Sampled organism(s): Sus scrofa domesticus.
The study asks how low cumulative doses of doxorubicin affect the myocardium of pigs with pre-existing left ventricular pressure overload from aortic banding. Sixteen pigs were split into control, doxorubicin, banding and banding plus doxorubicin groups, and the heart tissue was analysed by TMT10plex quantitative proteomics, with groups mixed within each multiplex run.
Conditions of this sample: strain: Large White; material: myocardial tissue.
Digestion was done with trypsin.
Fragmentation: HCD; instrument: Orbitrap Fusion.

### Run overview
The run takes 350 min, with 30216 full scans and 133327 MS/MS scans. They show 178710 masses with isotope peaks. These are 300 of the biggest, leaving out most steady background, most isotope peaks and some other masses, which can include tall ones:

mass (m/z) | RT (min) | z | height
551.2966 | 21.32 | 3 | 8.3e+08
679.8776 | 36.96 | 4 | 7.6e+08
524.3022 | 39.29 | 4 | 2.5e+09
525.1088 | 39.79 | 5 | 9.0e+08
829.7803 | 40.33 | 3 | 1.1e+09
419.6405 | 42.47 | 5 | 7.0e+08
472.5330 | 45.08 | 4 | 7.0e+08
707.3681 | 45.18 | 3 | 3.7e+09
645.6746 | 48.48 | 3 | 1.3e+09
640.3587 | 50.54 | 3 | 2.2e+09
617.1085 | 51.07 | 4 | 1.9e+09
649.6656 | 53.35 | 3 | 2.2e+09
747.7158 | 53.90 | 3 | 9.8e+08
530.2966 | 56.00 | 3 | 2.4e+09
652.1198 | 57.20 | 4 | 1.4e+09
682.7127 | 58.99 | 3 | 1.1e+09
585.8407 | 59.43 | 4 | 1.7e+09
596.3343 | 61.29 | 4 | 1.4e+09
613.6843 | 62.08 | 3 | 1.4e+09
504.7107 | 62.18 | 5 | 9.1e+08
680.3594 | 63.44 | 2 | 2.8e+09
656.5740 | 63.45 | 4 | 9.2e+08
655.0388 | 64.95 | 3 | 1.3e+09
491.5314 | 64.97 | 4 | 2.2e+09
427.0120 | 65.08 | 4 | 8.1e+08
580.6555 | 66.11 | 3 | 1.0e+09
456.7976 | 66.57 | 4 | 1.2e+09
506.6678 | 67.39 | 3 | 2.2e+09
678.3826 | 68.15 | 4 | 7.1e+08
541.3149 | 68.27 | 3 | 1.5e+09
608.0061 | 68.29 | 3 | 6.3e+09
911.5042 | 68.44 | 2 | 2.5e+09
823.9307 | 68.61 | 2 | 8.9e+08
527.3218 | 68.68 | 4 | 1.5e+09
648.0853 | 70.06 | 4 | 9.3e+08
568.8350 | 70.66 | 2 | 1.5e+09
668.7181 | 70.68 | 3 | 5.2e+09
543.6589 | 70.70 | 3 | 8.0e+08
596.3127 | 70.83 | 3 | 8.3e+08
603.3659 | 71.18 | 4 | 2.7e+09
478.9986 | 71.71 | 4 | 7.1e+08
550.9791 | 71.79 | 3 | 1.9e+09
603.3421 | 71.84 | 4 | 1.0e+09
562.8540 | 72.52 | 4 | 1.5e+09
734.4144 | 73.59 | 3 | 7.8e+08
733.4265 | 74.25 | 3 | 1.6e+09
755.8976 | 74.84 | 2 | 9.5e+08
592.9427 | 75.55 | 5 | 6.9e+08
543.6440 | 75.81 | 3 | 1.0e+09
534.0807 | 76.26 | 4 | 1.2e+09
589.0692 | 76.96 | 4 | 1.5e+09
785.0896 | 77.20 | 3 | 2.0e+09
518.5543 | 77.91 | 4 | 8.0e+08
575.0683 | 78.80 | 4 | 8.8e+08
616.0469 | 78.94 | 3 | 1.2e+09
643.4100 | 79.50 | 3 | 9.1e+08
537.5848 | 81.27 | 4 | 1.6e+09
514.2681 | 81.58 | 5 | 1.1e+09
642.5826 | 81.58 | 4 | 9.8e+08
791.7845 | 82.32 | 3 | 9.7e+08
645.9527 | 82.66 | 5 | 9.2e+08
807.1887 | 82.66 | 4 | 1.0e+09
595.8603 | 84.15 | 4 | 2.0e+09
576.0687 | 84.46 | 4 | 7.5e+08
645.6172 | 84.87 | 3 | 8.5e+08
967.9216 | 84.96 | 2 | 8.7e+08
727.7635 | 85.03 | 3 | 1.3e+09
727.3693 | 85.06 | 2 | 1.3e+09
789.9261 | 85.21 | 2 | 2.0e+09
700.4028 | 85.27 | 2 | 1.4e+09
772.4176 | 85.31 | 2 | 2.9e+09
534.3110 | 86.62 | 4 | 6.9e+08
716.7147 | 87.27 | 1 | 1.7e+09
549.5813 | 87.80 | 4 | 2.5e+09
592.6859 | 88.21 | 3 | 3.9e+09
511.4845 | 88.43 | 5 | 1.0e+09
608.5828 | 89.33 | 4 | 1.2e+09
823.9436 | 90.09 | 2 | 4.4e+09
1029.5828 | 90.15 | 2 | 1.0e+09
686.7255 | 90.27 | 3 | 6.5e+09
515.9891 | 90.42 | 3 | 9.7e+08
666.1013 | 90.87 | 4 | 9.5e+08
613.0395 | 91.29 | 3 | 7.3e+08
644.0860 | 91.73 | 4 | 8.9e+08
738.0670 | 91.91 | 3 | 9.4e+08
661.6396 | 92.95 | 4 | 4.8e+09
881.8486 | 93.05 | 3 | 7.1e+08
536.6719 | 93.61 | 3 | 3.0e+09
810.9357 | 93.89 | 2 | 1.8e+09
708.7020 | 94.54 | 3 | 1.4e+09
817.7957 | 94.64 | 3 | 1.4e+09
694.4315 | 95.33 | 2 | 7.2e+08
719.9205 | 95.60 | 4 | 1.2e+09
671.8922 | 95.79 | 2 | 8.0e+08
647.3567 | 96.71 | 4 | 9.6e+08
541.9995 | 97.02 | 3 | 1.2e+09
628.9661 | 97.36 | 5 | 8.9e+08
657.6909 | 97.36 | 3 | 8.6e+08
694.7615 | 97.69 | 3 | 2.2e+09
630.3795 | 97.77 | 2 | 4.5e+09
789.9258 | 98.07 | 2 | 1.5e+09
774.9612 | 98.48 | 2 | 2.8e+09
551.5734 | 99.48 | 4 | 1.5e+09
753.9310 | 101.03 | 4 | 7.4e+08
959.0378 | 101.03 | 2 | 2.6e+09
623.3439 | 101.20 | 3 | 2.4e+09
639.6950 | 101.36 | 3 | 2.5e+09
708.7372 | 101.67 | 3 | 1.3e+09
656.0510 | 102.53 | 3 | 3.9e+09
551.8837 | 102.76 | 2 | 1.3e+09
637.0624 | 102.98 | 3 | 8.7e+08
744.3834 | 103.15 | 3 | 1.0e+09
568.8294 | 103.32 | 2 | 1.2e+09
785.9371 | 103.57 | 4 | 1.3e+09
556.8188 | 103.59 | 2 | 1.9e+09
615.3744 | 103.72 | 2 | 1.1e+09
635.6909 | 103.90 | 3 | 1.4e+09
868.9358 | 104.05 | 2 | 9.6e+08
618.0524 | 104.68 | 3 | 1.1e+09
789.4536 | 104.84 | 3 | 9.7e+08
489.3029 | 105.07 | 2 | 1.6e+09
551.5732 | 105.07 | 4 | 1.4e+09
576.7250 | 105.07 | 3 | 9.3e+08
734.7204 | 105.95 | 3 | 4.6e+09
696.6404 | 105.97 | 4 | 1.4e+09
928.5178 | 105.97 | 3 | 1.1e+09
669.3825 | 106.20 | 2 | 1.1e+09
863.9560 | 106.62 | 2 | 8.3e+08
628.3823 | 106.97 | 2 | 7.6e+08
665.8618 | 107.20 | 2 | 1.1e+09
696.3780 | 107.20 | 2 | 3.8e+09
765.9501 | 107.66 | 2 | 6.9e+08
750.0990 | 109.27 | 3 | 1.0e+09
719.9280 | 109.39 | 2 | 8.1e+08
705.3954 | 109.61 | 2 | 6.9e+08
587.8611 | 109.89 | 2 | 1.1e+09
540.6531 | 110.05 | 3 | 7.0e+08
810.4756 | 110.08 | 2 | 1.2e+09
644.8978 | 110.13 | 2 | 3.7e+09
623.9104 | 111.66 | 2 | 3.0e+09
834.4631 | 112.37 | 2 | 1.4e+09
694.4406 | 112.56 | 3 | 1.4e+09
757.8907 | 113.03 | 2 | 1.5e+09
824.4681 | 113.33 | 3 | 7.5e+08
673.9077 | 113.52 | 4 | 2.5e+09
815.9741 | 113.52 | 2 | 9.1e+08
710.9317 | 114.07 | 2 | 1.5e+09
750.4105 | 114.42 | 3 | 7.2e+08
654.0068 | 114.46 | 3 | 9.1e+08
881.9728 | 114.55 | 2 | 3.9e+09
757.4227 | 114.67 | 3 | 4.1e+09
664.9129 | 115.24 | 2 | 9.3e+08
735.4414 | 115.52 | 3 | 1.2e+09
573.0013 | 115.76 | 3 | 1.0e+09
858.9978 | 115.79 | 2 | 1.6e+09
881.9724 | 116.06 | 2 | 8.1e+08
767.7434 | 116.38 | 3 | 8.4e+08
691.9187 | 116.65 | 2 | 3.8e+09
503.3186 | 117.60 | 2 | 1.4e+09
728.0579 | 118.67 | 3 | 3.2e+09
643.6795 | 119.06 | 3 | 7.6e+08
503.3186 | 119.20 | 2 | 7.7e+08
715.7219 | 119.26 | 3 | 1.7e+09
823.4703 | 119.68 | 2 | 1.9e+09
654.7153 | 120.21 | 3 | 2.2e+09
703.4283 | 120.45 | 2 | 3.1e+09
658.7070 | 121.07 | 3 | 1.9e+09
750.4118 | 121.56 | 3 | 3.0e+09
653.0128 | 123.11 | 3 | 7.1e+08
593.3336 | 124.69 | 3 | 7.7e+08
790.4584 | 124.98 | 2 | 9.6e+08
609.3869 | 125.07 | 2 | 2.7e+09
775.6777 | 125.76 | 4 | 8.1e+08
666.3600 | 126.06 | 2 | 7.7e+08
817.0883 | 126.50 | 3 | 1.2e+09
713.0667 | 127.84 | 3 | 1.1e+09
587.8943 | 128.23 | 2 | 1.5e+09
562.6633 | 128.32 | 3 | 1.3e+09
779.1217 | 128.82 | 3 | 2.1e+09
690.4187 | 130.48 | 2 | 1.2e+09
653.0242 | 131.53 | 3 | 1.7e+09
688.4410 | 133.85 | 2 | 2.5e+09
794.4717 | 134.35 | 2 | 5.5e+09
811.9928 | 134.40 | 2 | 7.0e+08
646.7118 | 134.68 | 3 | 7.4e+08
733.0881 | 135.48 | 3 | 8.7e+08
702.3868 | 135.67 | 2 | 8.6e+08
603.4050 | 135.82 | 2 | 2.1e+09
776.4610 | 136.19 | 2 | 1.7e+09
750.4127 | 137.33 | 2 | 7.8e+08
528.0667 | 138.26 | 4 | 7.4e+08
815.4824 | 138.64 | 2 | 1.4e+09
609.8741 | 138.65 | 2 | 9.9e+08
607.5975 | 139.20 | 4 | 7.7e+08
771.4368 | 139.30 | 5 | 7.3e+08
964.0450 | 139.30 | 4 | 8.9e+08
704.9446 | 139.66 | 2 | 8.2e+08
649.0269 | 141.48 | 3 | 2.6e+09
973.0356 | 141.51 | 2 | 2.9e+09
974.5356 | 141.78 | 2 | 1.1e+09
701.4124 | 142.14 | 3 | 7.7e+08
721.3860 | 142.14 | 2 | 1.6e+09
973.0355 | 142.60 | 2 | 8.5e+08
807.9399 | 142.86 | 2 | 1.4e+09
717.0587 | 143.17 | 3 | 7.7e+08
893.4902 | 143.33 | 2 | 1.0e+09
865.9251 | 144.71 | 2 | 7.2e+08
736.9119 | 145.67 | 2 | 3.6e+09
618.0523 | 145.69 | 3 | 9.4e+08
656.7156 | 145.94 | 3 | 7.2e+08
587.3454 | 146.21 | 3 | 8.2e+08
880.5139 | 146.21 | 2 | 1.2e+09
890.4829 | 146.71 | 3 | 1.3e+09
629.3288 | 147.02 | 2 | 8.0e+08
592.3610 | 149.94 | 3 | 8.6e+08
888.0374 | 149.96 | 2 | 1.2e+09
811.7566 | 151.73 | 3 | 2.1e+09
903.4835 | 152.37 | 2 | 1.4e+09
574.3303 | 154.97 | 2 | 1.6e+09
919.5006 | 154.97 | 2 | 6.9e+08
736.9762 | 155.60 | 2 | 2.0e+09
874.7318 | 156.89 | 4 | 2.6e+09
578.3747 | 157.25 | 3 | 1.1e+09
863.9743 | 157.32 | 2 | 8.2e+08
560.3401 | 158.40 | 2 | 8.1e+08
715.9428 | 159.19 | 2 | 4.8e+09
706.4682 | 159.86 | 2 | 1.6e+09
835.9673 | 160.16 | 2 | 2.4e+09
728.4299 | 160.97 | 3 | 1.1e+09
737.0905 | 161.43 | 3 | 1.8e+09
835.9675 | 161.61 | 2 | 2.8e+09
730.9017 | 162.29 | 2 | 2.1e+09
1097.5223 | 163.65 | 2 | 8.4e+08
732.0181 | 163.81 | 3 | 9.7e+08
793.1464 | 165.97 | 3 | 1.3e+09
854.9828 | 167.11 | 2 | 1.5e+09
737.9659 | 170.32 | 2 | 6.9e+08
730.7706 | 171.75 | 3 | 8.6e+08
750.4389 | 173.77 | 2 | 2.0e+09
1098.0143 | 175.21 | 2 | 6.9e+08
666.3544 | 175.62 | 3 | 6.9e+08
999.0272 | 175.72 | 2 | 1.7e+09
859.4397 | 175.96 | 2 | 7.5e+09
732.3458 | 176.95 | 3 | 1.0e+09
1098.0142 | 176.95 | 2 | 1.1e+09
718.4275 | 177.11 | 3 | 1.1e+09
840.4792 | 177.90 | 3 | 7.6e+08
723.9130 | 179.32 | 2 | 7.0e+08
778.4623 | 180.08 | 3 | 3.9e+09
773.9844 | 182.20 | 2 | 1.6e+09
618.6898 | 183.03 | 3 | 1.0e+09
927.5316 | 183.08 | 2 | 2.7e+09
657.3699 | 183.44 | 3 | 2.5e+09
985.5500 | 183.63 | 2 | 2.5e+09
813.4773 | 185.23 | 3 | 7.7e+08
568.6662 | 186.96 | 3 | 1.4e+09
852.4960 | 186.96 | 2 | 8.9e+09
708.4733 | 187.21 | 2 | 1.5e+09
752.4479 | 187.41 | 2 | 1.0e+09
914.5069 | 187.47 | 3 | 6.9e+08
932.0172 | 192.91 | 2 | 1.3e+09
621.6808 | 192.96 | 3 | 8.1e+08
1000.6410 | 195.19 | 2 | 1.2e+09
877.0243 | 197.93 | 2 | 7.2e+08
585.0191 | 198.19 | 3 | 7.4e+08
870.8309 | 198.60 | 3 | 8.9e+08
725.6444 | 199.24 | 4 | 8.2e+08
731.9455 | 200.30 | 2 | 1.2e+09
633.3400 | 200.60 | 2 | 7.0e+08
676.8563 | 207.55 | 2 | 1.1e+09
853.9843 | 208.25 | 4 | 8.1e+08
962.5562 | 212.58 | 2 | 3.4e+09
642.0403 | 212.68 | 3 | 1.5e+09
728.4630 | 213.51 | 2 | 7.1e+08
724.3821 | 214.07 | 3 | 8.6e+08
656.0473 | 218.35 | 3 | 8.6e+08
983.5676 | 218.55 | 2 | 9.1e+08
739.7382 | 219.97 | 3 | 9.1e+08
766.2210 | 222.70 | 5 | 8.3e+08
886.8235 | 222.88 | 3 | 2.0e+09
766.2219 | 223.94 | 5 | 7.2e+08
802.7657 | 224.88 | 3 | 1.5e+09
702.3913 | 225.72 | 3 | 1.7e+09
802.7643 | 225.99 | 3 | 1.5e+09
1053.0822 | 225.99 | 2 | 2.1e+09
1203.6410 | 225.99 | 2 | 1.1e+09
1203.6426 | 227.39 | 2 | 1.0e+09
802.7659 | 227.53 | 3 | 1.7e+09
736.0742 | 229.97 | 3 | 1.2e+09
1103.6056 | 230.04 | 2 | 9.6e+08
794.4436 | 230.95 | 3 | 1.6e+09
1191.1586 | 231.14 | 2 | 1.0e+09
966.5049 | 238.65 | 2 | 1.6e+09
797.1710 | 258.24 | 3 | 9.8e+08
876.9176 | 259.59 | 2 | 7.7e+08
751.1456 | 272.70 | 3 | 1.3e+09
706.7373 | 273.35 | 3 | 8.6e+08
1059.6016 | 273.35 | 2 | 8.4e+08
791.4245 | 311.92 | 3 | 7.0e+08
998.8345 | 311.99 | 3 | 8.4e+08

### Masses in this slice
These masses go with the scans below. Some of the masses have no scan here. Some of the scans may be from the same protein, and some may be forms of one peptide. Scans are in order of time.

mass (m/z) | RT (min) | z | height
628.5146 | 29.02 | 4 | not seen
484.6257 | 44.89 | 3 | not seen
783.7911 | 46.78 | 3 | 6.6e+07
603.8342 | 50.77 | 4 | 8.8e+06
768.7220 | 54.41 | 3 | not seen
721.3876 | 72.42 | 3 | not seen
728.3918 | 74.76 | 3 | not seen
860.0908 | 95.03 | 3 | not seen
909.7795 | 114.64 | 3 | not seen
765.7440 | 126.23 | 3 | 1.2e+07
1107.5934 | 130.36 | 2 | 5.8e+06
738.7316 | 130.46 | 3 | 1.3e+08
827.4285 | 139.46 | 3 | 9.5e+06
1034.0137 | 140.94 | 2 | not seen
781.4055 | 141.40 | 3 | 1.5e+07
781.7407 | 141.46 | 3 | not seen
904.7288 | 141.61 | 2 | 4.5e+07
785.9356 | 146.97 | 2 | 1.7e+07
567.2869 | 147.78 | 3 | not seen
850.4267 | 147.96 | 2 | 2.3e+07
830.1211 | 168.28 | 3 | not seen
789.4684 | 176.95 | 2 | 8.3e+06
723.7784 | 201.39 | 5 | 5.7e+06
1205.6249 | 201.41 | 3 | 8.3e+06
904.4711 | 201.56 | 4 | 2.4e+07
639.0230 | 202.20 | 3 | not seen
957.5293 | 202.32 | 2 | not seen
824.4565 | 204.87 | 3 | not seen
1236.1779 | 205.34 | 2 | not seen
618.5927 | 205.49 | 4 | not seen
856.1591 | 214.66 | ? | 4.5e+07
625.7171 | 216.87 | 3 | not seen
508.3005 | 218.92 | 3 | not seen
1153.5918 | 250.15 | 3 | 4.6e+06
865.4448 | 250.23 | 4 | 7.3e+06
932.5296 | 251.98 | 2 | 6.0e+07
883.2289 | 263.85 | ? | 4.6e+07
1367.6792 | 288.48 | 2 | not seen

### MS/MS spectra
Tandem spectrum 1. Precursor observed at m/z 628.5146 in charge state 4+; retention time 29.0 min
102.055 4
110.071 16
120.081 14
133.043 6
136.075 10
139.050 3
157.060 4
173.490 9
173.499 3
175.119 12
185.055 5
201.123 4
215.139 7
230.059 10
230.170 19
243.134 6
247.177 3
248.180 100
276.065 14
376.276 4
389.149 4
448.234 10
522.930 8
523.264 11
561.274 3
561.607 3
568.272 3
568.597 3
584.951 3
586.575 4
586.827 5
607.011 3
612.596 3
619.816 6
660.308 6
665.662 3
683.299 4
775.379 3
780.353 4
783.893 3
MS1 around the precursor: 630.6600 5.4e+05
Ranked matches: not identified

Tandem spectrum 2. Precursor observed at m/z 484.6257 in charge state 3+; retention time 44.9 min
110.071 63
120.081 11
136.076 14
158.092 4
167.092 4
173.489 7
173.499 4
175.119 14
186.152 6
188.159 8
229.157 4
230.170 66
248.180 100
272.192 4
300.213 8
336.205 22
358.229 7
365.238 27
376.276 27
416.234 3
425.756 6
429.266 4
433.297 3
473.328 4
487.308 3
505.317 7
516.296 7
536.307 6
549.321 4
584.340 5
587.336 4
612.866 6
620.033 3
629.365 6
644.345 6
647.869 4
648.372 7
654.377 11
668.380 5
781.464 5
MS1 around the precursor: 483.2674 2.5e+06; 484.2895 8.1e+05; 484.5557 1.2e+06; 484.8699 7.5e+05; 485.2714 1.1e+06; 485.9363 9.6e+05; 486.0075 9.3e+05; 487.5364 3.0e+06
Ranked matches:
#1 [TMT6plex]-ARVDIYEK[TMT6plex] [99%]
From: NADPH:adrenodoxin oxidoreductase, mitochondrial (A0A480WGW2)
Interpreted peaks: immonium Y 136.08, b2++ 229.16, intact tag 230.17, b4++ 336.21, y1 376.28, y2-H2O 487.31, y2 505.32, b4-NH3 654.38, y3 668.38, y4 781.46

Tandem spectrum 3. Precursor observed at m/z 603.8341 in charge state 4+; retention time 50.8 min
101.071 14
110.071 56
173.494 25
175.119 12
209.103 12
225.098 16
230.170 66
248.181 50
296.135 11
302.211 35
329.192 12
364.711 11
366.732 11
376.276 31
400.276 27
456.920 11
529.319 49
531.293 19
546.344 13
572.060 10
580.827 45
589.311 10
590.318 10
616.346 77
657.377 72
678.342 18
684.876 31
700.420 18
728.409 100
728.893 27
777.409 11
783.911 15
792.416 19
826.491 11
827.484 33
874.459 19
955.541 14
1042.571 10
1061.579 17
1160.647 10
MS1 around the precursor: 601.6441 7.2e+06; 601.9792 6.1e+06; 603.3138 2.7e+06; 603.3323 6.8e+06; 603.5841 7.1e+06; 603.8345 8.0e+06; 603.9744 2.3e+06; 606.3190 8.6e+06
Ranked matches: no peptide assigned
Several fragments fit a peptide of similar m/z: [TMT6plex]-GIEQAVQSHAVAEEEARK[TMT6plex]/4 at m/z 603.33, with y1 376.28, b2 400.28, b3 529.32, b4 657.38, b5 728.41, b6 827.48, b7 955.54, b8 1042.57, y7 1061.58, y8 1160.65

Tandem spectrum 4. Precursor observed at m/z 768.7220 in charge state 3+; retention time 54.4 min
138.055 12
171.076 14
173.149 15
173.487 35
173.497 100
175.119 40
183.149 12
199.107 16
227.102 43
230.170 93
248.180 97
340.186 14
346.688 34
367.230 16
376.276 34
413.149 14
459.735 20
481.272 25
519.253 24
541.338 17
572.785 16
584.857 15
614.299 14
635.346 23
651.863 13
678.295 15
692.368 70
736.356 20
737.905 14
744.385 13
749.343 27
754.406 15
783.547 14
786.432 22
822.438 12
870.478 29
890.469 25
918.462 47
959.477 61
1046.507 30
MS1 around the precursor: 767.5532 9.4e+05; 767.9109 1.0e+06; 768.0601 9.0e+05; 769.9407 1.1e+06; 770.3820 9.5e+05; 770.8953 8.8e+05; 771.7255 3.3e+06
Ranked matches:
#1 [TMT6plex]-HGGPGGPEPELSPITEGSEAR with an M+1 precursor [99%]
From: SH3 domain-containing protein (A0A8D0TUW5)
Interpreted peaks: y1 175.12, intact tag 230.17, int(PEL) 340.19, b6++ 346.69, b1 367.23, b8++ 459.74, b3 481.27, y5 519.25, b10++ 572.79, b5 635.35, b6 692.37, y7 749.34, a8 890.47, b8 918.46, y9 959.48, y10 1046.51

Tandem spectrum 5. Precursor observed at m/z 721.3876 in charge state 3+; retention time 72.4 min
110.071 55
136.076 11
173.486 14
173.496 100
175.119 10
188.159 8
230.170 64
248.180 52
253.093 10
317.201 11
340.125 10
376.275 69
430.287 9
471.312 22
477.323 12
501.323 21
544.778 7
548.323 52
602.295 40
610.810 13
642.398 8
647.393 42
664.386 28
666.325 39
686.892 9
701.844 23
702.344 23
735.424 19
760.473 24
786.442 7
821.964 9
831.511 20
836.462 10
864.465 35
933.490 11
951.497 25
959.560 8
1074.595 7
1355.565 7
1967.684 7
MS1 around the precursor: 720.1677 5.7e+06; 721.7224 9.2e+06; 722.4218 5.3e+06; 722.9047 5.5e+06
Ranked matches:
#1 [TMT6plex]-SIAYAESHDQALVGDK[TMT6plex] [99%]
From: 1,4-alpha-glucan-branching enzyme (GBE1, A0A4X1UK09)
Interpreted peaks: immonium H 110.07, immonium Y 136.08, intact tag 230.17, int(HD) 253.09, b1 317.20, int(SHD) 340.13, y1 376.28, b2 430.29, b3 501.32, b8++ 544.78, y3 548.32, b9++ 602.30, y4 647.39, b4 664.39, b10++ 666.33, b11++ 701.84, b11++ 13C 702.34, b5 735.42, y5 760.47, y6 831.51, b6 864.47, b7-H2O 933.49, b7 951.50, y7 959.56, y8 1074.60

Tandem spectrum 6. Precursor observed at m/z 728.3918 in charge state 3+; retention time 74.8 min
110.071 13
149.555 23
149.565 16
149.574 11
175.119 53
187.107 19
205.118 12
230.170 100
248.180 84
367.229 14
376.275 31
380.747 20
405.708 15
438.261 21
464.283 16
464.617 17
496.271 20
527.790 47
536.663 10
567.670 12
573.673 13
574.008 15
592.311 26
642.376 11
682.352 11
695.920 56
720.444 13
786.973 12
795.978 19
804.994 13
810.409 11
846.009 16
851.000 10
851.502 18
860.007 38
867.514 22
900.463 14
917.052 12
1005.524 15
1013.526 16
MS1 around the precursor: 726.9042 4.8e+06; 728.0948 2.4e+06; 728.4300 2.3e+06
Ranked matches:
#1 [TMT6plex]-HEWQVNGLDDIK[TMT6plex]DR [99%]
From: Cofilin-2 (CFL2, Q5G6V9)
Interpreted peaks: immonium H 110.07, y1 175.12, intact tag 230.17, b1 367.23, y4++ 380.75, b4++ 405.71, y5++ 438.26, b2 496.27, b3 682.35, b4 810.41, y13-NH3++ 900.46

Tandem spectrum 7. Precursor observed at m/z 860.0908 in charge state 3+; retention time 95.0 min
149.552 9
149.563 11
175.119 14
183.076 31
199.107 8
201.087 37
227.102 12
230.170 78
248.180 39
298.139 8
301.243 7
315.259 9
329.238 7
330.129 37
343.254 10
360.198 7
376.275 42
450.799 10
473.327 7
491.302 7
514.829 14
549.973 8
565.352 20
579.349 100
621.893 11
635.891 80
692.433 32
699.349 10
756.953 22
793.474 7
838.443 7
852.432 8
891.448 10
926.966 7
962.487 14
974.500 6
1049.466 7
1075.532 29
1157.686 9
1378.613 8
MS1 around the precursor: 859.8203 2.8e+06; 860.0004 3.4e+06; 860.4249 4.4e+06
Ranked matches:
#1 [Acetyl]-SAEVPEAASAEEQK[TMT6plex]EMEDK[TMT6plex] [90%]
From: cAMP-regulated phosphoprotein 19 (ARPP19, Q712U6)
Interpreted peaks: b2-H2O 183.08, b2 201.09, intact tag 230.17, int(PEA) 298.14, b3 330.13, y1 376.28, y2 491.30, y11++ 891.45, y12++ 926.97, y13++ 962.49, y15++ 1075.53

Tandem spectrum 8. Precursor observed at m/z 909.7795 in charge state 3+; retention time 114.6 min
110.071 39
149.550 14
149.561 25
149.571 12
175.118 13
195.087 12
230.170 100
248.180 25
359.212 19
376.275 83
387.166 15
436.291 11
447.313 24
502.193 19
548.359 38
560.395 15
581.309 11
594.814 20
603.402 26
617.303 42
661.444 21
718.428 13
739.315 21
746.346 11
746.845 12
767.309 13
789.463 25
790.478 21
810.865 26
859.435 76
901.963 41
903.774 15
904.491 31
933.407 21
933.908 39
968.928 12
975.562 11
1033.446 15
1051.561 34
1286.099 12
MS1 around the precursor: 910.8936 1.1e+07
Ranked matches: no reliable match

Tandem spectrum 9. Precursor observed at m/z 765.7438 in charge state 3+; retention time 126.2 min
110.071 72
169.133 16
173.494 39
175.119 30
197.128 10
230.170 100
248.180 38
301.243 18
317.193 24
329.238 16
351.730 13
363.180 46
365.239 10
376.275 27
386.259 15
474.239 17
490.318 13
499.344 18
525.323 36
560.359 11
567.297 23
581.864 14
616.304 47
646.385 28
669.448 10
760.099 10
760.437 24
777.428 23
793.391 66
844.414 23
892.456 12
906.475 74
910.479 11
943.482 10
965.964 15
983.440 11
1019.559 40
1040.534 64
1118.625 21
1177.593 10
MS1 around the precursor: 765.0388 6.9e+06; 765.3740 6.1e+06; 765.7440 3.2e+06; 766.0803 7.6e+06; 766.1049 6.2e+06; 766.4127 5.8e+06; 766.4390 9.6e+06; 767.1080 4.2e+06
Ranked matches:
#1 [TMT6plex]-SYSPELIVHPVLDSPDAAR [99%]
From: ATP-dependent (S)-NAD(P)H-hydrate dehydratase (NAXD, A0A8D1IDM8)
Interpreted peaks: immonium H 110.07, int(PV-CO) 169.13, y1 175.12, int(PV) 197.13, intact tag 230.17, y3 317.19, b3 567.30, y6 616.30, b5 793.39, y8 844.41, b6 906.48, y9 943.48, b7 1019.56, y10 1040.53, b8 1118.63, y11 1177.59

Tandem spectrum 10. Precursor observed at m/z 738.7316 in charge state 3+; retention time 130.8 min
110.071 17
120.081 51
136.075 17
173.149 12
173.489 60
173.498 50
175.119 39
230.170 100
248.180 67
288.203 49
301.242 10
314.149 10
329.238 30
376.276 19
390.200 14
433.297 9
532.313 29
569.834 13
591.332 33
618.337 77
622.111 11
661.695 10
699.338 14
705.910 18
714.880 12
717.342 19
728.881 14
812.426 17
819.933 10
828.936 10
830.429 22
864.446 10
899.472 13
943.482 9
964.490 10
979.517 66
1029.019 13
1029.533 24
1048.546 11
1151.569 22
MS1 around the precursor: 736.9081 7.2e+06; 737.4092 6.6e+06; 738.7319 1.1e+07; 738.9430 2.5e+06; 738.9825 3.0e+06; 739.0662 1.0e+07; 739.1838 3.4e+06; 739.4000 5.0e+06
Ranked matches:
#1 [TMT6plex]-VFDK[TMT6plex]DGN[Deamidated]GYISAAELR [90%]
From: EF-hand domain-containing protein (A0A8D1TRT9)
Interpreted peaks: immonium F 120.08, immonium Y 136.08, y1 175.12, intact tag 230.17, y2 288.20, a1 301.24, b1 329.24, b5++ 532.31, b3 591.33, b7++ 618.34, y13++ 812.43, b13++ 899.47, y15++ 943.48, y9 979.52, y11 1151.57

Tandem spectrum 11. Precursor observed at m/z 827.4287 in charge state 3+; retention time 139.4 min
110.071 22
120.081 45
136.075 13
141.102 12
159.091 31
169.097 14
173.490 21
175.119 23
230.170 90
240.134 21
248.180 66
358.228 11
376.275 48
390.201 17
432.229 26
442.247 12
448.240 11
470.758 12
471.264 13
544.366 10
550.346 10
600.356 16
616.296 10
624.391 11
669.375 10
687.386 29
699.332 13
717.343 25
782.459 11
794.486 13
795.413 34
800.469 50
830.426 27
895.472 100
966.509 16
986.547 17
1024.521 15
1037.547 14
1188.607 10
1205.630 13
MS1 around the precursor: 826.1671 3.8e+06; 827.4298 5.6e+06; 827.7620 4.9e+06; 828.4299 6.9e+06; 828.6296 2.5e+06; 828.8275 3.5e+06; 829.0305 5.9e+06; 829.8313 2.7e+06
Ranked matches:
#1 [TMT6plex]-QLESLWSDSPAAAPGAQAGAPAR [99%]
From: SH3 domain-containing protein (A0A8D0TUW5)
Interpreted peaks: immonium W 159.09, y1 175.12, intact tag 230.17, int(PAA) 240.13, b1 358.23, y10++ 448.24, y5 471.26, b3 600.36, b4-H2O 669.38, b4 687.39, b5-H2O 782.46, b5 800.47, y10 895.47, y11 966.51, b6 986.55, y12 1037.55, b8 1188.61, y14 1205.63

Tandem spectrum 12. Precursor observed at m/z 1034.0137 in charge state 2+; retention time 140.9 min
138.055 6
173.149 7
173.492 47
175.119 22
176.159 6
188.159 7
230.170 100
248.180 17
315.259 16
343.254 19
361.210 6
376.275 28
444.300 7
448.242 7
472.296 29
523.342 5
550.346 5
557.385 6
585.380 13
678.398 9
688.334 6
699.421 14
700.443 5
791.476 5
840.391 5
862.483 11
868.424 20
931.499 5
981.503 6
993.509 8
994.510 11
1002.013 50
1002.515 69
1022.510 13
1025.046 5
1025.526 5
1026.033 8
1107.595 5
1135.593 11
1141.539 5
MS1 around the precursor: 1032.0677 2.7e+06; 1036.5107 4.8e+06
Ranked matches:
#1 [TMT6plex]-LELNYC[Carbamidomethyl]IPM[Oxidation]GVQGGDR [99%]
From: Sorting and assembly machinery component 50 homolog (PARVB, A0A8D0P6G2)
Interpreted peaks: y1 175.12, intact tag 230.17, a1 315.26, b1 343.25, a2 444.30, b2 472.30, a3 557.39, b3 585.38, y7 688.33, b4 699.42, b5 862.48, y9-CH4SO 868.42, y10-CH4SO 981.50, precursor-CH4SO++ 1002.01, precursor-CH4SO++ 13C 1002.52, b6 1022.51, a7 1107.60, b7 1135.59, y11-CH4SO 1141.54

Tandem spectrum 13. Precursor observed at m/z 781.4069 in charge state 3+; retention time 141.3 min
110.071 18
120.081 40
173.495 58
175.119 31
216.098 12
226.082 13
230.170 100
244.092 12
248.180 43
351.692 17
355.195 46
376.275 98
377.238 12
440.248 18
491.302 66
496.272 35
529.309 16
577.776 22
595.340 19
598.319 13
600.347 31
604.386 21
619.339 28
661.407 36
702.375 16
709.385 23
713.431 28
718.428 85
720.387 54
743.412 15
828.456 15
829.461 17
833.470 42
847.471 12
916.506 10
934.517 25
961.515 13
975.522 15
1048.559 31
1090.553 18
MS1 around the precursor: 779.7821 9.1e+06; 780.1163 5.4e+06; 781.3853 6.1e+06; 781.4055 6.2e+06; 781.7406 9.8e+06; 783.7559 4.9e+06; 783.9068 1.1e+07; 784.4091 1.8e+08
Ranked matches:
#1 [TMT6plex]-FNQTLTNFGENEGGIDK[TMT6plex] [99%]
From: 1,4-alpha-glucan-branching enzyme (GBE1, A0A4X1UK09)
Interpreted peaks: immonium F 120.08, int(TN) 216.10, int(EN-H2O) 226.08, intact tag 230.17, int(EN) 244.09, y1 376.28, b1 377.24, y2 491.30, y3 604.39, b3 619.34, y4 661.41, b4-H2O 702.38, y5 718.43, b4 720.39, y6-H2O 829.46, b5 833.47, y6 847.47, b6-H2O 916.51, b6 934.52, y7 961.52, b7 1048.56, y8 1090.55

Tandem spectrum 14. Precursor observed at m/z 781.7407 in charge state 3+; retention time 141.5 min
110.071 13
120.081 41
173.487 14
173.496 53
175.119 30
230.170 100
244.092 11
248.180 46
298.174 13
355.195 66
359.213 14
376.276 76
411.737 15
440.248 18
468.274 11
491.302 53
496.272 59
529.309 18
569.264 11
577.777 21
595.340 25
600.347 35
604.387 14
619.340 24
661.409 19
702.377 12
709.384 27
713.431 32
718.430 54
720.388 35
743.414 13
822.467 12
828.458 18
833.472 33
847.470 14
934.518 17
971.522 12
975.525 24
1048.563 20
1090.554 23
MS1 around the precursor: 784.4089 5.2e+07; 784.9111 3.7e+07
Ranked matches:
#1 [TMT6plex]-FNQTLTNFGENEGGIDK[TMT6plex] with an M+1 precursor [99%]
From: 1,4-alpha-glucan-branching enzyme (GBE1, A0A4X1UK09)
Interpreted peaks: immonium F 120.08, intact tag 230.17, int(EGG) 244.09, y1 376.28, y2 491.30, y3 604.39, b3 619.34, y4 661.41, b4-H2O 702.38, y5 718.43, b4 720.39, b5 833.47, y6 847.47, b6 934.52, b7 1048.56, y8 1090.55

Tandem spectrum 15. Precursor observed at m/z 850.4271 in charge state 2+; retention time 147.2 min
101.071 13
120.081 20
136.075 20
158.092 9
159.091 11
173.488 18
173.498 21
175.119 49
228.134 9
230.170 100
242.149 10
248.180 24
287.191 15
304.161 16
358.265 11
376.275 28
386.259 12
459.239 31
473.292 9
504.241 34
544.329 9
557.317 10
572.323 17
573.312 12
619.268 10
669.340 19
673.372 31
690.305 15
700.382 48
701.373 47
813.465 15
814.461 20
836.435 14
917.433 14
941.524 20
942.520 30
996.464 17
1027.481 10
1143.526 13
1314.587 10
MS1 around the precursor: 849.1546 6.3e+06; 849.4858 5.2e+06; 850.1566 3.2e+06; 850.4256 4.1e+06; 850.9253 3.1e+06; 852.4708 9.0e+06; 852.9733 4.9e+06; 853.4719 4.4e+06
Ranked matches:
#1 [TMT6plex]-GVSAEYC[Carbamidomethyl]FPVWR [99%]
From: Sorting and assembly machinery component 50 homolog (PARVB, A0A8D0P6G2)
Interpreted peaks: immonium F 120.08, immonium Y 136.08, y1-NH3 158.09, immonium W 159.09, y1 175.12, intact tag 230.17, b1 287.19, a2 358.27, b2 386.26, b3 473.29, b4 544.33, y4 557.32, b5 673.37, b6 836.44, b7 996.46, y7 1027.48, b8 1143.53, y10 1314.59

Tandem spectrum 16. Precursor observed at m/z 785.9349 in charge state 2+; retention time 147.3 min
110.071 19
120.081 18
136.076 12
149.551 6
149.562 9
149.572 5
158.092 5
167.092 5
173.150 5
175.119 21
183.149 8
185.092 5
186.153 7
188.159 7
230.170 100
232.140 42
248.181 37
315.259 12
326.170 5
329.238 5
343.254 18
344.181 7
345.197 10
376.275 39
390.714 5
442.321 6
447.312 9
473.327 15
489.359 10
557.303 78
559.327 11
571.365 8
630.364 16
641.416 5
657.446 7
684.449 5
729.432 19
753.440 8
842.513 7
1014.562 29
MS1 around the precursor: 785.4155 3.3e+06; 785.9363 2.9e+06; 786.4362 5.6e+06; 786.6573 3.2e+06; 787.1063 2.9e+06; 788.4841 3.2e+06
Ranked matches:
#1 [TMT6plex]-LSEAVLGDPLDGR [99%]
From: ATP-dependent (S)-NAD(P)H-hydrate dehydratase (NAXD, A0A8D1IDM8)
Interpreted peaks: y1-NH3 158.09, y1 175.12, intact tag 230.17, y2 232.14, a1 315.26, int(DPL) 326.17, b1 343.25, y5 557.30, b3 559.33, b4 630.36, b5 729.43, b6 842.51, b8 1014.56

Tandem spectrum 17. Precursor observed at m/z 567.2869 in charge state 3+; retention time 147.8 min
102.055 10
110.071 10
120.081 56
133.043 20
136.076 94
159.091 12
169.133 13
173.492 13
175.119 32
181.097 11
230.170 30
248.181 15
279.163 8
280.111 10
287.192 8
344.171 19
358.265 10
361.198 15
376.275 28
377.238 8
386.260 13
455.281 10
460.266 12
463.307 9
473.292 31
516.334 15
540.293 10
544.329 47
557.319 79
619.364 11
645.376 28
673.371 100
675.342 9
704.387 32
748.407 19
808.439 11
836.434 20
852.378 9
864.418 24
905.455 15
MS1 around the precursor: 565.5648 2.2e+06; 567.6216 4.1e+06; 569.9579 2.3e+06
The same neutral mass as scan 15, at another charge. Recurring here: that scan's b1, b2, b3, b4, b5, b6, y1 and y4.
Ranked matches:
#1 [TMT6plex]-GVSAEYC[Carbamidomethyl]FPVWR [99%]
From: Sorting and assembly machinery component 50 homolog (PARVB, A0A8D0P6G2)
Interpreted peaks: immonium E 102.06, immonium F 120.08, immonium C(cam) 133.04, immonium Y 136.08, immonium W 159.09, y1 175.12, intact tag 230.17, y4++ 279.16, b1 287.19, y2-NH3 344.17, a2 358.27, y2 361.20, b2 386.26, b3-H2O 455.28, y3 460.27, b3 473.29, a4 516.33, y4-NH3 540.29, b4 544.33, y4 557.32, a5 645.38, b5 673.37, y5 704.39, a6 808.44, b6 836.43, y6 864.42

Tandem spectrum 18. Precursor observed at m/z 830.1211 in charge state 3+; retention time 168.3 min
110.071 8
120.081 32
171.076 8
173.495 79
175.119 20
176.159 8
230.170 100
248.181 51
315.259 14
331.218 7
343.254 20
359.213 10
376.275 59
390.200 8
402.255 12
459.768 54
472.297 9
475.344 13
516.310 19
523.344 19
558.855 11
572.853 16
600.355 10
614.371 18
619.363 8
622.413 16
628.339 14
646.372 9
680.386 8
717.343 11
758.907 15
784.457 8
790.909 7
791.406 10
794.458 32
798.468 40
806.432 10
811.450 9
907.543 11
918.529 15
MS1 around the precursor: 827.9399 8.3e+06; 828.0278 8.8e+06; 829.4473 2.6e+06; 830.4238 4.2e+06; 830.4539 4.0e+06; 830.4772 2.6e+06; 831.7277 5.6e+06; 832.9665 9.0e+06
Ranked matches:
#1 [TMT6plex]-TK[TMT6plex]DDIIM[Oxidation]C[Carbamidomethyl]EIGDVFK[TMT6plex] with an M+1 precursor [99%]
From: Sorting and assembly machinery component 50 homolog (PARVB, A0A8D0P6G2)
Interpreted peaks: immonium F 120.08, intact tag 230.17, b1 331.22, y1 376.28, b3++ 402.26, b4++ 459.77, b5++ 516.31, y2 523.34, b6++ 572.85, y3 622.41, b7++ 646.37, b9++ 790.91, b9++ 13C 791.41, y5 794.46, y6 907.54, b4 918.53

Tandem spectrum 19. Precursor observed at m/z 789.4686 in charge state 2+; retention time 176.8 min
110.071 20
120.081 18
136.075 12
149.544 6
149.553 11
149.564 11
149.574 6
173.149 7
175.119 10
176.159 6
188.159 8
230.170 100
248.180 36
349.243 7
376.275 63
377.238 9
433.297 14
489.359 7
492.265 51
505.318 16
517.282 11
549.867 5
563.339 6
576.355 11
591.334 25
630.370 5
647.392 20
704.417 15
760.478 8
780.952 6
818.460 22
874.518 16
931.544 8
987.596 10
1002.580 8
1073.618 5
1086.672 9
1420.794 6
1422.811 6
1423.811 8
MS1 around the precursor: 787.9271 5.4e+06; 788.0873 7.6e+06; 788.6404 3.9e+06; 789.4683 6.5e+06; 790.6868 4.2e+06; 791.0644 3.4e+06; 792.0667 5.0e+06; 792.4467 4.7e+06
Ranked matches:
#1 [TMT6plex]-FDVINLAAEK[TMT6plex] [99%]
From: 5'-AMP-activated protein kinase subunit gamma-1 (PRKAG1, Q09138)
Interpreted peaks: immonium F 120.08, intact tag 230.17, a1 349.24, y1 376.28, b1 377.24, b2 492.27, y2 505.32, a3 563.34, y3 576.36, b3 591.33, y4-NH3 630.37, y4 647.39, b4 704.42, y5 760.48, precursor-NH3++ 780.95, b5 818.46, y6 874.52, b6 931.54, y7 987.60, b7 1002.58, b8 1073.62, y8 1086.67

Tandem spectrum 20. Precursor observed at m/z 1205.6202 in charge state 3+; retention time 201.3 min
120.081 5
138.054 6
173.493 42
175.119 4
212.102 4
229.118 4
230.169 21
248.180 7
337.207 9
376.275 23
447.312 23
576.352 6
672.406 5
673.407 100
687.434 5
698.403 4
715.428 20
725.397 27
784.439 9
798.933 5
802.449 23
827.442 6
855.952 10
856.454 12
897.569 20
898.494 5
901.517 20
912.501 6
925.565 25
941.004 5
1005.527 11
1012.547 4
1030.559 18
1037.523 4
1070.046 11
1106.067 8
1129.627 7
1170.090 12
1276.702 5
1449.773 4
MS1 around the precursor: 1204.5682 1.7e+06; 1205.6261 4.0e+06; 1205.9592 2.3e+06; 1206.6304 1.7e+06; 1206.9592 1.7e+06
Ranked matches:
#1 [TMT6plex]-RSLEPLPASGPDFGGLGEEAEFVEVEPEAK[TMT6plex] [99%]
From: Sorting and assembly machinery component 50 homolog (PARVB, A0A8D0P6G2)
Interpreted peaks: immonium F 120.08, int(VE) 229.12, intact tag 230.17, y4++ 337.21, y1 376.28, y2 447.31, y3 576.35, y4 673.41, a4 687.43, b4-NH3 698.40, b4 715.43, b12++ 725.40, y5-H2O 784.44, b13++ 798.93, y5 802.45, b14++ 827.44, b15++ 855.95, b15++ 13C 856.45, a6 897.57, y6 901.52, b16++ 912.50, b6 925.57, b17++ 941.00, b18++ 1005.53, y7-H2O 1012.55, y7 1030.56, b19++ 1070.05, y8 1129.63, b21++ 1170.09, y9 1276.70

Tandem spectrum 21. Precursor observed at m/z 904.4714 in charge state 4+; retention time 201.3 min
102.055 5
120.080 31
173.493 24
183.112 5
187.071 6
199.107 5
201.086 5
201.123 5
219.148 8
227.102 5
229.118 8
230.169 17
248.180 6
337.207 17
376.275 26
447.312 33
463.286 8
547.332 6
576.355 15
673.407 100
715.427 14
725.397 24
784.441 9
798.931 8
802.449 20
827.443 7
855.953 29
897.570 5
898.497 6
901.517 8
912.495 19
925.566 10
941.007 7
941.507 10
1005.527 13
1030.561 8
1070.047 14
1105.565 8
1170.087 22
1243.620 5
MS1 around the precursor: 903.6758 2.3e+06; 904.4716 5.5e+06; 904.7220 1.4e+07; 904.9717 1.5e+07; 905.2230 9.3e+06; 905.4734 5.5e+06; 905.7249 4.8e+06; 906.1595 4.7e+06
Same neutral mass as scan 20, at another charge and at about the same time. Shared peaks include scan 20's y1, y2, y3, y4, y4++, y5, y6 and y7.
Ranked matches:
#1 [TMT6plex]-RSLEPLPASGPDFGGLGEEAEFVEVEPEAK[TMT6plex] [99%]
From: Sorting and assembly machinery component 50 homolog (PARVB, A0A8D0P6G2)
Interpreted peaks: immonium E 102.06, immonium F 120.08, int(SL-H2O) 183.11, int(GE) 187.07, int(EP-CO) 199.11, int(EA) 201.09, int(SL) 201.12, int(EP) 227.10, int(VE) 229.12, intact tag 230.17, y4++ 337.21, y1 376.28, y2 447.31, b6++ 463.29, b8++ 547.33, y3 576.36, y4 673.41, b4 715.43, b12++ 725.40, y5-H2O 784.44, b13++ 798.93, y5 802.45, b14++ 827.44, b15++ 855.95, a6 897.57, y6 901.52, b16++ 912.50, b6 925.57, b17++ 941.01, b17++ 13C 941.51, b18++ 1005.53, y7 1030.56, b19++ 1070.05, b20++ 1105.57, b21++ 1170.09, b22++ 1243.62

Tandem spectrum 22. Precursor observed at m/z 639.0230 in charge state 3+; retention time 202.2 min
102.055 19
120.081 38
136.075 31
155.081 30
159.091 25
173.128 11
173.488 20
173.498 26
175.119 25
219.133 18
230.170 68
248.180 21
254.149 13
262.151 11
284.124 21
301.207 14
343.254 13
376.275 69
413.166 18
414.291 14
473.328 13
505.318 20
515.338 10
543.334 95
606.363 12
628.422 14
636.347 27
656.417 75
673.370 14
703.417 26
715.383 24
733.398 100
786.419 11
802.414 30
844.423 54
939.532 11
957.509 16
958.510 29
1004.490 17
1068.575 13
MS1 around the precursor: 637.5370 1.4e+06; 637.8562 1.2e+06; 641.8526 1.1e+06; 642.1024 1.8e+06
Ranked matches:
#1 [TMT6plex]-ALEIPGEELPGVFSAR with an M+1 precursor [99%]
From: NADPH:adrenodoxin oxidoreductase, mitochondrial (A0A480WGW2)
Interpreted peaks: immonium E 102.06, immonium F 120.08, int(PG) 155.08, y1 175.12, intact tag 230.17, int(PGV) 254.15, int(PGE) 284.12, b1 301.21, int(PGEE) 413.17, b2 414.29, a3 515.34, b3 543.33, a4 628.42, y6 636.35, b4 656.42, y7-H2O 715.38, y7 733.40, b7 939.53, y9-H2O 957.51, y9-H2O 13C 958.51, b8 1068.58

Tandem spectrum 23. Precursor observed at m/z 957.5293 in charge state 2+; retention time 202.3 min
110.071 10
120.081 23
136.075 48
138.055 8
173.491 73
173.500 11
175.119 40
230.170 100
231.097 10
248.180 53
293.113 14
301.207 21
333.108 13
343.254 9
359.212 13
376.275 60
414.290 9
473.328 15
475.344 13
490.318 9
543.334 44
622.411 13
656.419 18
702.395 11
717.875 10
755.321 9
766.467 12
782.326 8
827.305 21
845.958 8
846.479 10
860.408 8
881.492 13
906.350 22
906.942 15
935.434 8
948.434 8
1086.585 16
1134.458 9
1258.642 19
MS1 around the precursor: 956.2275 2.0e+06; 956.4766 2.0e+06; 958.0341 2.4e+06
Ranked matches:
#1 [TMT6plex]-ALEIPGEELPGVFSAR [90%]
From: NADPH:adrenodoxin oxidoreductase, mitochondrial (A0A480WGW2)
Interpreted peaks: immonium F 120.08, y1 175.12, intact tag 230.17, b1 301.21, b2 414.29, b3 543.33, b4 656.42, y8 846.48, y12 1258.64

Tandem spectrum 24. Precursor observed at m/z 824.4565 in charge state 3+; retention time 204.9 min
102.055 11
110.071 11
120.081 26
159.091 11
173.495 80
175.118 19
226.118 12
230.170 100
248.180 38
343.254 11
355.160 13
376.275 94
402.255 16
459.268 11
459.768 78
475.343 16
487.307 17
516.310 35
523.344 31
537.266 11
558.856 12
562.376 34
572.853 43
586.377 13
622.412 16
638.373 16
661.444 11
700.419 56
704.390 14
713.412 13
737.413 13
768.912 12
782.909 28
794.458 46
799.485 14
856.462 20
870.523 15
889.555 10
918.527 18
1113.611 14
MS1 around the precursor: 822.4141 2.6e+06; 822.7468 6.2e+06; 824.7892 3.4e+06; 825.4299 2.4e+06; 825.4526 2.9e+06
Ranked matches:
#1 [TMT6plex]-TK[TMT6plex]DDIIMC[Carbamidomethyl]EIGDVFK[TMT6plex] [99%]
From: Sorting and assembly machinery component 50 homolog (PARVB, A0A8D0P6G2)
Interpreted peaks: immonium E 102.06, immonium F 120.08, intact tag 230.17, y1 376.28, b3++ 402.26, b4++ 459.77, b5++ 516.31, y2 523.34, b6++ 572.85, y3 622.41, b7++ 638.37, b9++ 782.91, y5 794.46, b4 918.53

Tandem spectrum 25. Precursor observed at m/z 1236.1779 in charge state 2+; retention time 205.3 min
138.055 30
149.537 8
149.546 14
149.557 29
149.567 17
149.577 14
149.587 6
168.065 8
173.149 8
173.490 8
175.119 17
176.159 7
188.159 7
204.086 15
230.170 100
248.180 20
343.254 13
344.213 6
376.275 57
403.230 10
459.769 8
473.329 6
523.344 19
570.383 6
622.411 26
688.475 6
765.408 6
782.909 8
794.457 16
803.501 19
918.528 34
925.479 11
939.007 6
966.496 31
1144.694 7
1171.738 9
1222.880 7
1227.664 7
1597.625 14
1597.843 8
The same neutral mass as scan 24, in a different charge state and at about the same time. The peaks in common include that scan's b4, b9++, y1, y2, y3 and y5.
Ranked matches:
#1 [TMT6plex]-TK[TMT6plex]DDIIMC[Carbamidomethyl]EIGDVFK[TMT6plex] [99%]
From: Sorting and assembly machinery component 50 homolog (PARVB, A0A8D0P6G2)
Interpreted peaks: intact tag 230.17, y1 376.28, y2 523.34, y3 622.41, b2 688.48, b9++ 782.91, y5 794.46, b3 803.50, b4 918.53, b12++ 925.48, b13-NH3++ 966.50, b6 1144.69, precursor-NH3++ 1227.66

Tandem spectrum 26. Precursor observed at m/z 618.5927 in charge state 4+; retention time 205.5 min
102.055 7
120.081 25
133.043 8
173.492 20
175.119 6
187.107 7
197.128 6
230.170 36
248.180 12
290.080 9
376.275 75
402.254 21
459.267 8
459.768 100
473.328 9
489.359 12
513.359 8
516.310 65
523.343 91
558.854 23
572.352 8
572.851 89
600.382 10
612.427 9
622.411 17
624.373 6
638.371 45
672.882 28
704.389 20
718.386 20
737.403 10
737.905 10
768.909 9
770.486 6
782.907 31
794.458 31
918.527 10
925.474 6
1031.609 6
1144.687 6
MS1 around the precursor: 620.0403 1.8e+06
The same neutral mass as scan 25, at another charge and at about the same time. Shared peaks include scan 25's b4, b6, b9++, b12++, y1, y2, y3 and y5.
Ranked matches:
#1 [TMT6plex]-TK[TMT6plex]DDIIMC[Carbamidomethyl]EIGDVFK[TMT6plex] [99%]
From: Sorting and assembly machinery component 50 homolog (PARVB, A0A8D0P6G2)
Interpreted peaks: immonium E 102.06, immonium F 120.08, immonium C(cam) 133.04, intact tag 230.17, int(C[Carbamidomethyl]E) 290.08, y1 376.28, b3++ 402.25, b4++ 459.77, b5++ 516.31, y2 523.34, b6++ 572.85, y3 622.41, b7++ 638.37, b8++ 718.39, y11-NH3++ 768.91, b9++ 782.91, y5 794.46, b4 918.53, b12++ 925.47, b5 1031.61, b6 1144.69

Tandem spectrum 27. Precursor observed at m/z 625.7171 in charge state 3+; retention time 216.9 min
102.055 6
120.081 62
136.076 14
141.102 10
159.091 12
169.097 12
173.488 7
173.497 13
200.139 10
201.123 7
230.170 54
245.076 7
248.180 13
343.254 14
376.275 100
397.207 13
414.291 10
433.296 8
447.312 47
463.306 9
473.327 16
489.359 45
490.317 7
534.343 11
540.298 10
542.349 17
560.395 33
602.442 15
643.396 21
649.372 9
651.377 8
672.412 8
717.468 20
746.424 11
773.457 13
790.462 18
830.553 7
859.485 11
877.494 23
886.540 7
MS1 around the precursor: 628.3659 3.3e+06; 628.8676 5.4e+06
Ranked matches:
#1 [TMT6plex]-LAQTFSPAIDILK[TMT6plex] [99%]
From: Threonine synthase like 1 (THNSL1, A0A8D0XPB6)
Interpreted peaks: immonium F 120.08, int(PA-CO) 141.10, int(PA) 169.10, intact tag 230.17, b1 343.25, y1 376.28, int(PAID) 397.21, b2 414.29, y2 489.36, b3 542.35, y3 602.44, b4 643.40, y4 717.47, b5 790.46, y5 830.55, b6-H2O 859.49, b6 877.49

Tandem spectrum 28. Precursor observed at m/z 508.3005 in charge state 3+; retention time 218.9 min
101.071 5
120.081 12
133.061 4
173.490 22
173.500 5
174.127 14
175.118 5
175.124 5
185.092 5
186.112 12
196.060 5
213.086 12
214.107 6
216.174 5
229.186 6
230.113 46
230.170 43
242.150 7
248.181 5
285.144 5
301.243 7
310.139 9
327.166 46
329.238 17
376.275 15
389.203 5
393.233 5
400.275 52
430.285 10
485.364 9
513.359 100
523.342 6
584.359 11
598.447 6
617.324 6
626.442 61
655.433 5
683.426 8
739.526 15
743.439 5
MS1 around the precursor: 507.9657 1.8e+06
Ranked matches:
#1 [TMT6plex]-VALILQNVDPPN with an M+1 precursor [99%]
From: 1,4-alpha-glucan-branching enzyme (GBE1, A0A4X1UK09)
Interpreted peaks: immonium Q 101.07, y1 133.06, y2-NH3 213.09, y2 230.11, intact tag 230.17, int(LQ) 242.15, a1 301.24, y3-NH3 310.14, y3 327.17, b1 329.24, b2 400.28, a3 485.36, b3 513.36, a4 598.45, b4 626.44, b5 739.53

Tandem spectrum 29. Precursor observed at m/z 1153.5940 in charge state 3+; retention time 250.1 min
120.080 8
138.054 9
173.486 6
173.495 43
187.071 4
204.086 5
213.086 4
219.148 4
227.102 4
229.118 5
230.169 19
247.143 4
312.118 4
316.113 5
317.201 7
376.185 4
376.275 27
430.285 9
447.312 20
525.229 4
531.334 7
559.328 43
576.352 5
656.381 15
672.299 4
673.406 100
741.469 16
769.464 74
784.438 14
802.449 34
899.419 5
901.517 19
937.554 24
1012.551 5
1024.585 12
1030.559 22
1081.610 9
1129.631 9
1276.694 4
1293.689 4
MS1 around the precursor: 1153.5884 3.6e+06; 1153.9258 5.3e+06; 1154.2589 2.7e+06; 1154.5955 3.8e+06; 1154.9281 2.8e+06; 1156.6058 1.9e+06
Compared with scan 20, this peptide measures about 156.08 Da lighter. Shared peaks include scan 20's y2, y3, y4, y5, y6, y7, y8 and y9.
Ranked matches:
#1 [TMT6plex]-SLEPLPASGPDFGGLGEEAEFVEVEPEAK[TMT6plex] [99%]
From: Sorting and assembly machinery component 50 homolog (PARVB, A0A8D0P6G2)
Interpreted peaks: immonium F 120.08, int(GE) 187.07, int(PD) 213.09, int(FV-CO) 219.15, int(EP) 227.10, int(VE) 229.12, intact tag 230.17, int(FV) 247.14, int(GEE) 316.11, b1 317.20, int(EFV) 376.19, y1 376.28, b2 430.29, y2 447.31, int(PASGPD) 525.23, a3 531.33, b3 559.33, y3 576.35, b4 656.38, y4 673.41, a5 741.47, b5 769.46, y5-H2O 784.44, y5 802.45, y6 901.52, b7 937.55, y7-H2O 1012.55, b8 1024.59, y7 1030.56, b9 1081.61, y8 1129.63, y9 1276.69, b11 1293.69

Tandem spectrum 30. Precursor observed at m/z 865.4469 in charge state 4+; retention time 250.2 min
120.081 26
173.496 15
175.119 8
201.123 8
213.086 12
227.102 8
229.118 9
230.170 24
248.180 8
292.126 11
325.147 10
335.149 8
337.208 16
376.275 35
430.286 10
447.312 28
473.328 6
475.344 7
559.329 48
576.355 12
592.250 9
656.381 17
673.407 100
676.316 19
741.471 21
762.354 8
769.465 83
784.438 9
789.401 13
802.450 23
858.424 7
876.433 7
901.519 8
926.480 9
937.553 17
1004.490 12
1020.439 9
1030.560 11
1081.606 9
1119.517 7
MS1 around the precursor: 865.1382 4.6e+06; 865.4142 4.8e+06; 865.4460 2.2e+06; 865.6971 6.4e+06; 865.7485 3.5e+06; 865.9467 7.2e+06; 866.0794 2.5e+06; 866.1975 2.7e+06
The same neutral mass as scan 29, at another charge and at about the same time. The peaks in common include scan 29's b9, y1, y2, y3, y4, y5, y6 and y7.
Ranked matches:
#1 [TMT6plex]-SLEPLPASGPDFGGLGEEAEFVEVEPEAK[TMT6plex] [90%]
From: Sorting and assembly machinery component 50 homolog (PARVB, A0A8D0P6G2)
Interpreted peaks: immonium F 120.08, int(VE-CO) 201.12, int(PD) 213.09, int(EP) 227.10, int(VE) 229.12, intact tag 230.17, y4++ 337.21, y1 376.28, b2 430.29, y2 447.31, b3 559.33, y3 576.36, b4 656.38, y4 673.41, a5 741.47, b5 769.47, y5-H2O 784.44, y5 802.45, y6 901.52, b7 937.55, y7 1030.56, b9 1081.61

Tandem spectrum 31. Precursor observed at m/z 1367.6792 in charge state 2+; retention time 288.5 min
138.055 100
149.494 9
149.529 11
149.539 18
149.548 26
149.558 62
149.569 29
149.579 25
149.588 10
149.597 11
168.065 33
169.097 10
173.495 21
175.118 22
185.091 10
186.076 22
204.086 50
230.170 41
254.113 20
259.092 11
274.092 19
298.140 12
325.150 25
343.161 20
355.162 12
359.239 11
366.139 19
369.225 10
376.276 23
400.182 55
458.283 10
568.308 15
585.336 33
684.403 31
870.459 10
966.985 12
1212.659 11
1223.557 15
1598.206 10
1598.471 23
Ranked matches:
#1 [Acetyl]-AASAGAPAPAEGSEEALASALADVPELAR [90%]
From: 1,4-alpha-glucan-branching enzyme (GBE1, A0A4X1UK09)
Interpreted peaks: y1 175.12, b2 185.09, b3-H2O 254.11, int(PAE) 298.14, b4-H2O 325.15, b4 343.16, int(PAEG) 355.16, y3 359.24, b5 400.18, y5-NH3 568.31, y5 585.34, y6 684.40, y8 870.46, y12 1212.66

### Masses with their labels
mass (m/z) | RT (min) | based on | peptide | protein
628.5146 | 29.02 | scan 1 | not assigned | -
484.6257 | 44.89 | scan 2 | [TMT6plex]-ARVDIYEK[TMT6plex] | NADPH:adrenodoxin oxidoreductase, mitochondrial (A0A480WGW2)
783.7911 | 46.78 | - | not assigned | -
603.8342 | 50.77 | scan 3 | not assigned | -
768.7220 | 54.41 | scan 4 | [TMT6plex]-HGGPGGPEPELSPITEGSEAR with an M+1 precursor | SH3 domain-containing protein (A0A8D0TUW5)
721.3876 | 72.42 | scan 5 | [TMT6plex]-SIAYAESHDQALVGDK[TMT6plex] | GBE1
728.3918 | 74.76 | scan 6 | [TMT6plex]-HEWQVNGLDDIK[TMT6plex]DR | CFL2
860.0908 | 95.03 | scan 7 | [Acetyl]-SAEVPEAASAEEQK[TMT6plex]EMEDK[TMT6plex] | ARPP19
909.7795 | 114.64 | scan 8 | not assigned | -
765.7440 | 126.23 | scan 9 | [TMT6plex]-SYSPELIVHPVLDSPDAAR | NAXD
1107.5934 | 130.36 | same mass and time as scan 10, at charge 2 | [TMT6plex]-VFDK[TMT6plex]DGN[Deamidated]GYISAAELR | EF-hand domain-containing protein (A0A8D1TRT9)
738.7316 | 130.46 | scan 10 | [TMT6plex]-VFDK[TMT6plex]DGN[Deamidated]GYISAAELR | EF-hand domain-containing protein (A0A8D1TRT9)
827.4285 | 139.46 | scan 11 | [TMT6plex]-QLESLWSDSPAAAPGAQAGAPAR | SH3 domain-containing protein (A0A8D0TUW5)
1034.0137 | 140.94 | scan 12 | [TMT6plex]-LELNYC[Carbamidomethyl]IPM[Oxidation]GVQGGDR | PARVB
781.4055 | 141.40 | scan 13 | [TMT6plex]-FNQTLTNFGENEGGIDK[TMT6plex] | GBE1
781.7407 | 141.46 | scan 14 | [TMT6plex]-FNQTLTNFGENEGGIDK[TMT6plex] with an M+1 precursor | GBE1
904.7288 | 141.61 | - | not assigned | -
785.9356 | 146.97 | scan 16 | [TMT6plex]-LSEAVLGDPLDGR | NAXD
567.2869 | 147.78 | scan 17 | [TMT6plex]-GVSAEYC[Carbamidomethyl]FPVWR | PARVB
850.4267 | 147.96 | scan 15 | [TMT6plex]-GVSAEYC[Carbamidomethyl]FPVWR | PARVB
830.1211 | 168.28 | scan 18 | [TMT6plex]-TK[TMT6plex]DDIIM[Oxidation]C[Carbamidomethyl]EIGDVFK[TMT6plex] with an M+1 precursor | PARVB
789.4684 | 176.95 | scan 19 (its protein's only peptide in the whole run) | [TMT6plex]-FDVINLAAEK[TMT6plex] | PRKAG1 (rests on one peptide)
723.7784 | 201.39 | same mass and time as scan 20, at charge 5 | [TMT6plex]-RSLEPLPASGPDFGGLGEEAEFVEVEPEAK[TMT6plex] | PARVB
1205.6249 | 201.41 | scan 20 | [TMT6plex]-RSLEPLPASGPDFGGLGEEAEFVEVEPEAK[TMT6plex] | PARVB
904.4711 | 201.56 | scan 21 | [TMT6plex]-RSLEPLPASGPDFGGLGEEAEFVEVEPEAK[TMT6plex] | PARVB
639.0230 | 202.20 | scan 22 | [TMT6plex]-ALEIPGEELPGVFSAR with an M+1 precursor | NADPH:adrenodoxin oxidoreductase, mitochondrial (A0A480WGW2)
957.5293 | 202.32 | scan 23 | [TMT6plex]-ALEIPGEELPGVFSAR | NADPH:adrenodoxin oxidoreductase, mitochondrial (A0A480WGW2)
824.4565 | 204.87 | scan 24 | [TMT6plex]-TK[TMT6plex]DDIIMC[Carbamidomethyl]EIGDVFK[TMT6plex] | PARVB
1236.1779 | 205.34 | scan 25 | [TMT6plex]-TK[TMT6plex]DDIIMC[Carbamidomethyl]EIGDVFK[TMT6plex] | PARVB
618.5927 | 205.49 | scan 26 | [TMT6plex]-TK[TMT6plex]DDIIMC[Carbamidomethyl]EIGDVFK[TMT6plex] | PARVB
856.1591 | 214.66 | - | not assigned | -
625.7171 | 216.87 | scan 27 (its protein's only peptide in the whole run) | [TMT6plex]-LAQTFSPAIDILK[TMT6plex] | THNSL1 (rests on one peptide)
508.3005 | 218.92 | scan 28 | [TMT6plex]-VALILQNVDPPN with an M+1 precursor | GBE1
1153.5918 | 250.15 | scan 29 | [TMT6plex]-SLEPLPASGPDFGGLGEEAEFVEVEPEAK[TMT6plex] | PARVB
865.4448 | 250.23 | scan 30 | [TMT6plex]-SLEPLPASGPDFGGLGEEAEFVEVEPEAK[TMT6plex] | PARVB
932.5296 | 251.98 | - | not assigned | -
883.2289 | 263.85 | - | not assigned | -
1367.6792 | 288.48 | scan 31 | [Acetyl]-AASAGAPAPAEGSEEALASALADVPELAR | GBE1

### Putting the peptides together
- Scans 2, 22 and 23: 2 peptides of NADPH:adrenodoxin oxidoreductase, mitochondrial (A0A480WGW2). These scans cover residues 64-71 and 141-156 of its 556 residues.
- Scans 4 and 11: 2 peptides of SH3 domain-containing protein (A0A8D0TUW5). These scans cover residues 53-75 and 576-596 of its 848 residues.
- Scans 5, 13, 14, 28 and 31: 4 peptides of 1,4-alpha-glucan-branching enzyme (GBE1, A0A4X1UK09). These scans cover residues 2-30, 52-68, 473-488 and 691-702 of its 702 residues.
- Scans 9 and 16: 2 peptides of ATP-dependent (S)-NAD(P)H-hydrate dehydratase (NAXD, A0A8D1IDM8). These scans cover residues 118-136 and 213-225 of its 347 residues.
- Scans 12, 15, 17, 18, 20, 21, 24, 25, 26, 29 and 30: 5 peptides of Sorting and assembly machinery component 50 homolog (PARVB, A0A8D0P6G2). These scans cover residues 7-36, 58-72, 210-221 and 440-455 of its 469 residues.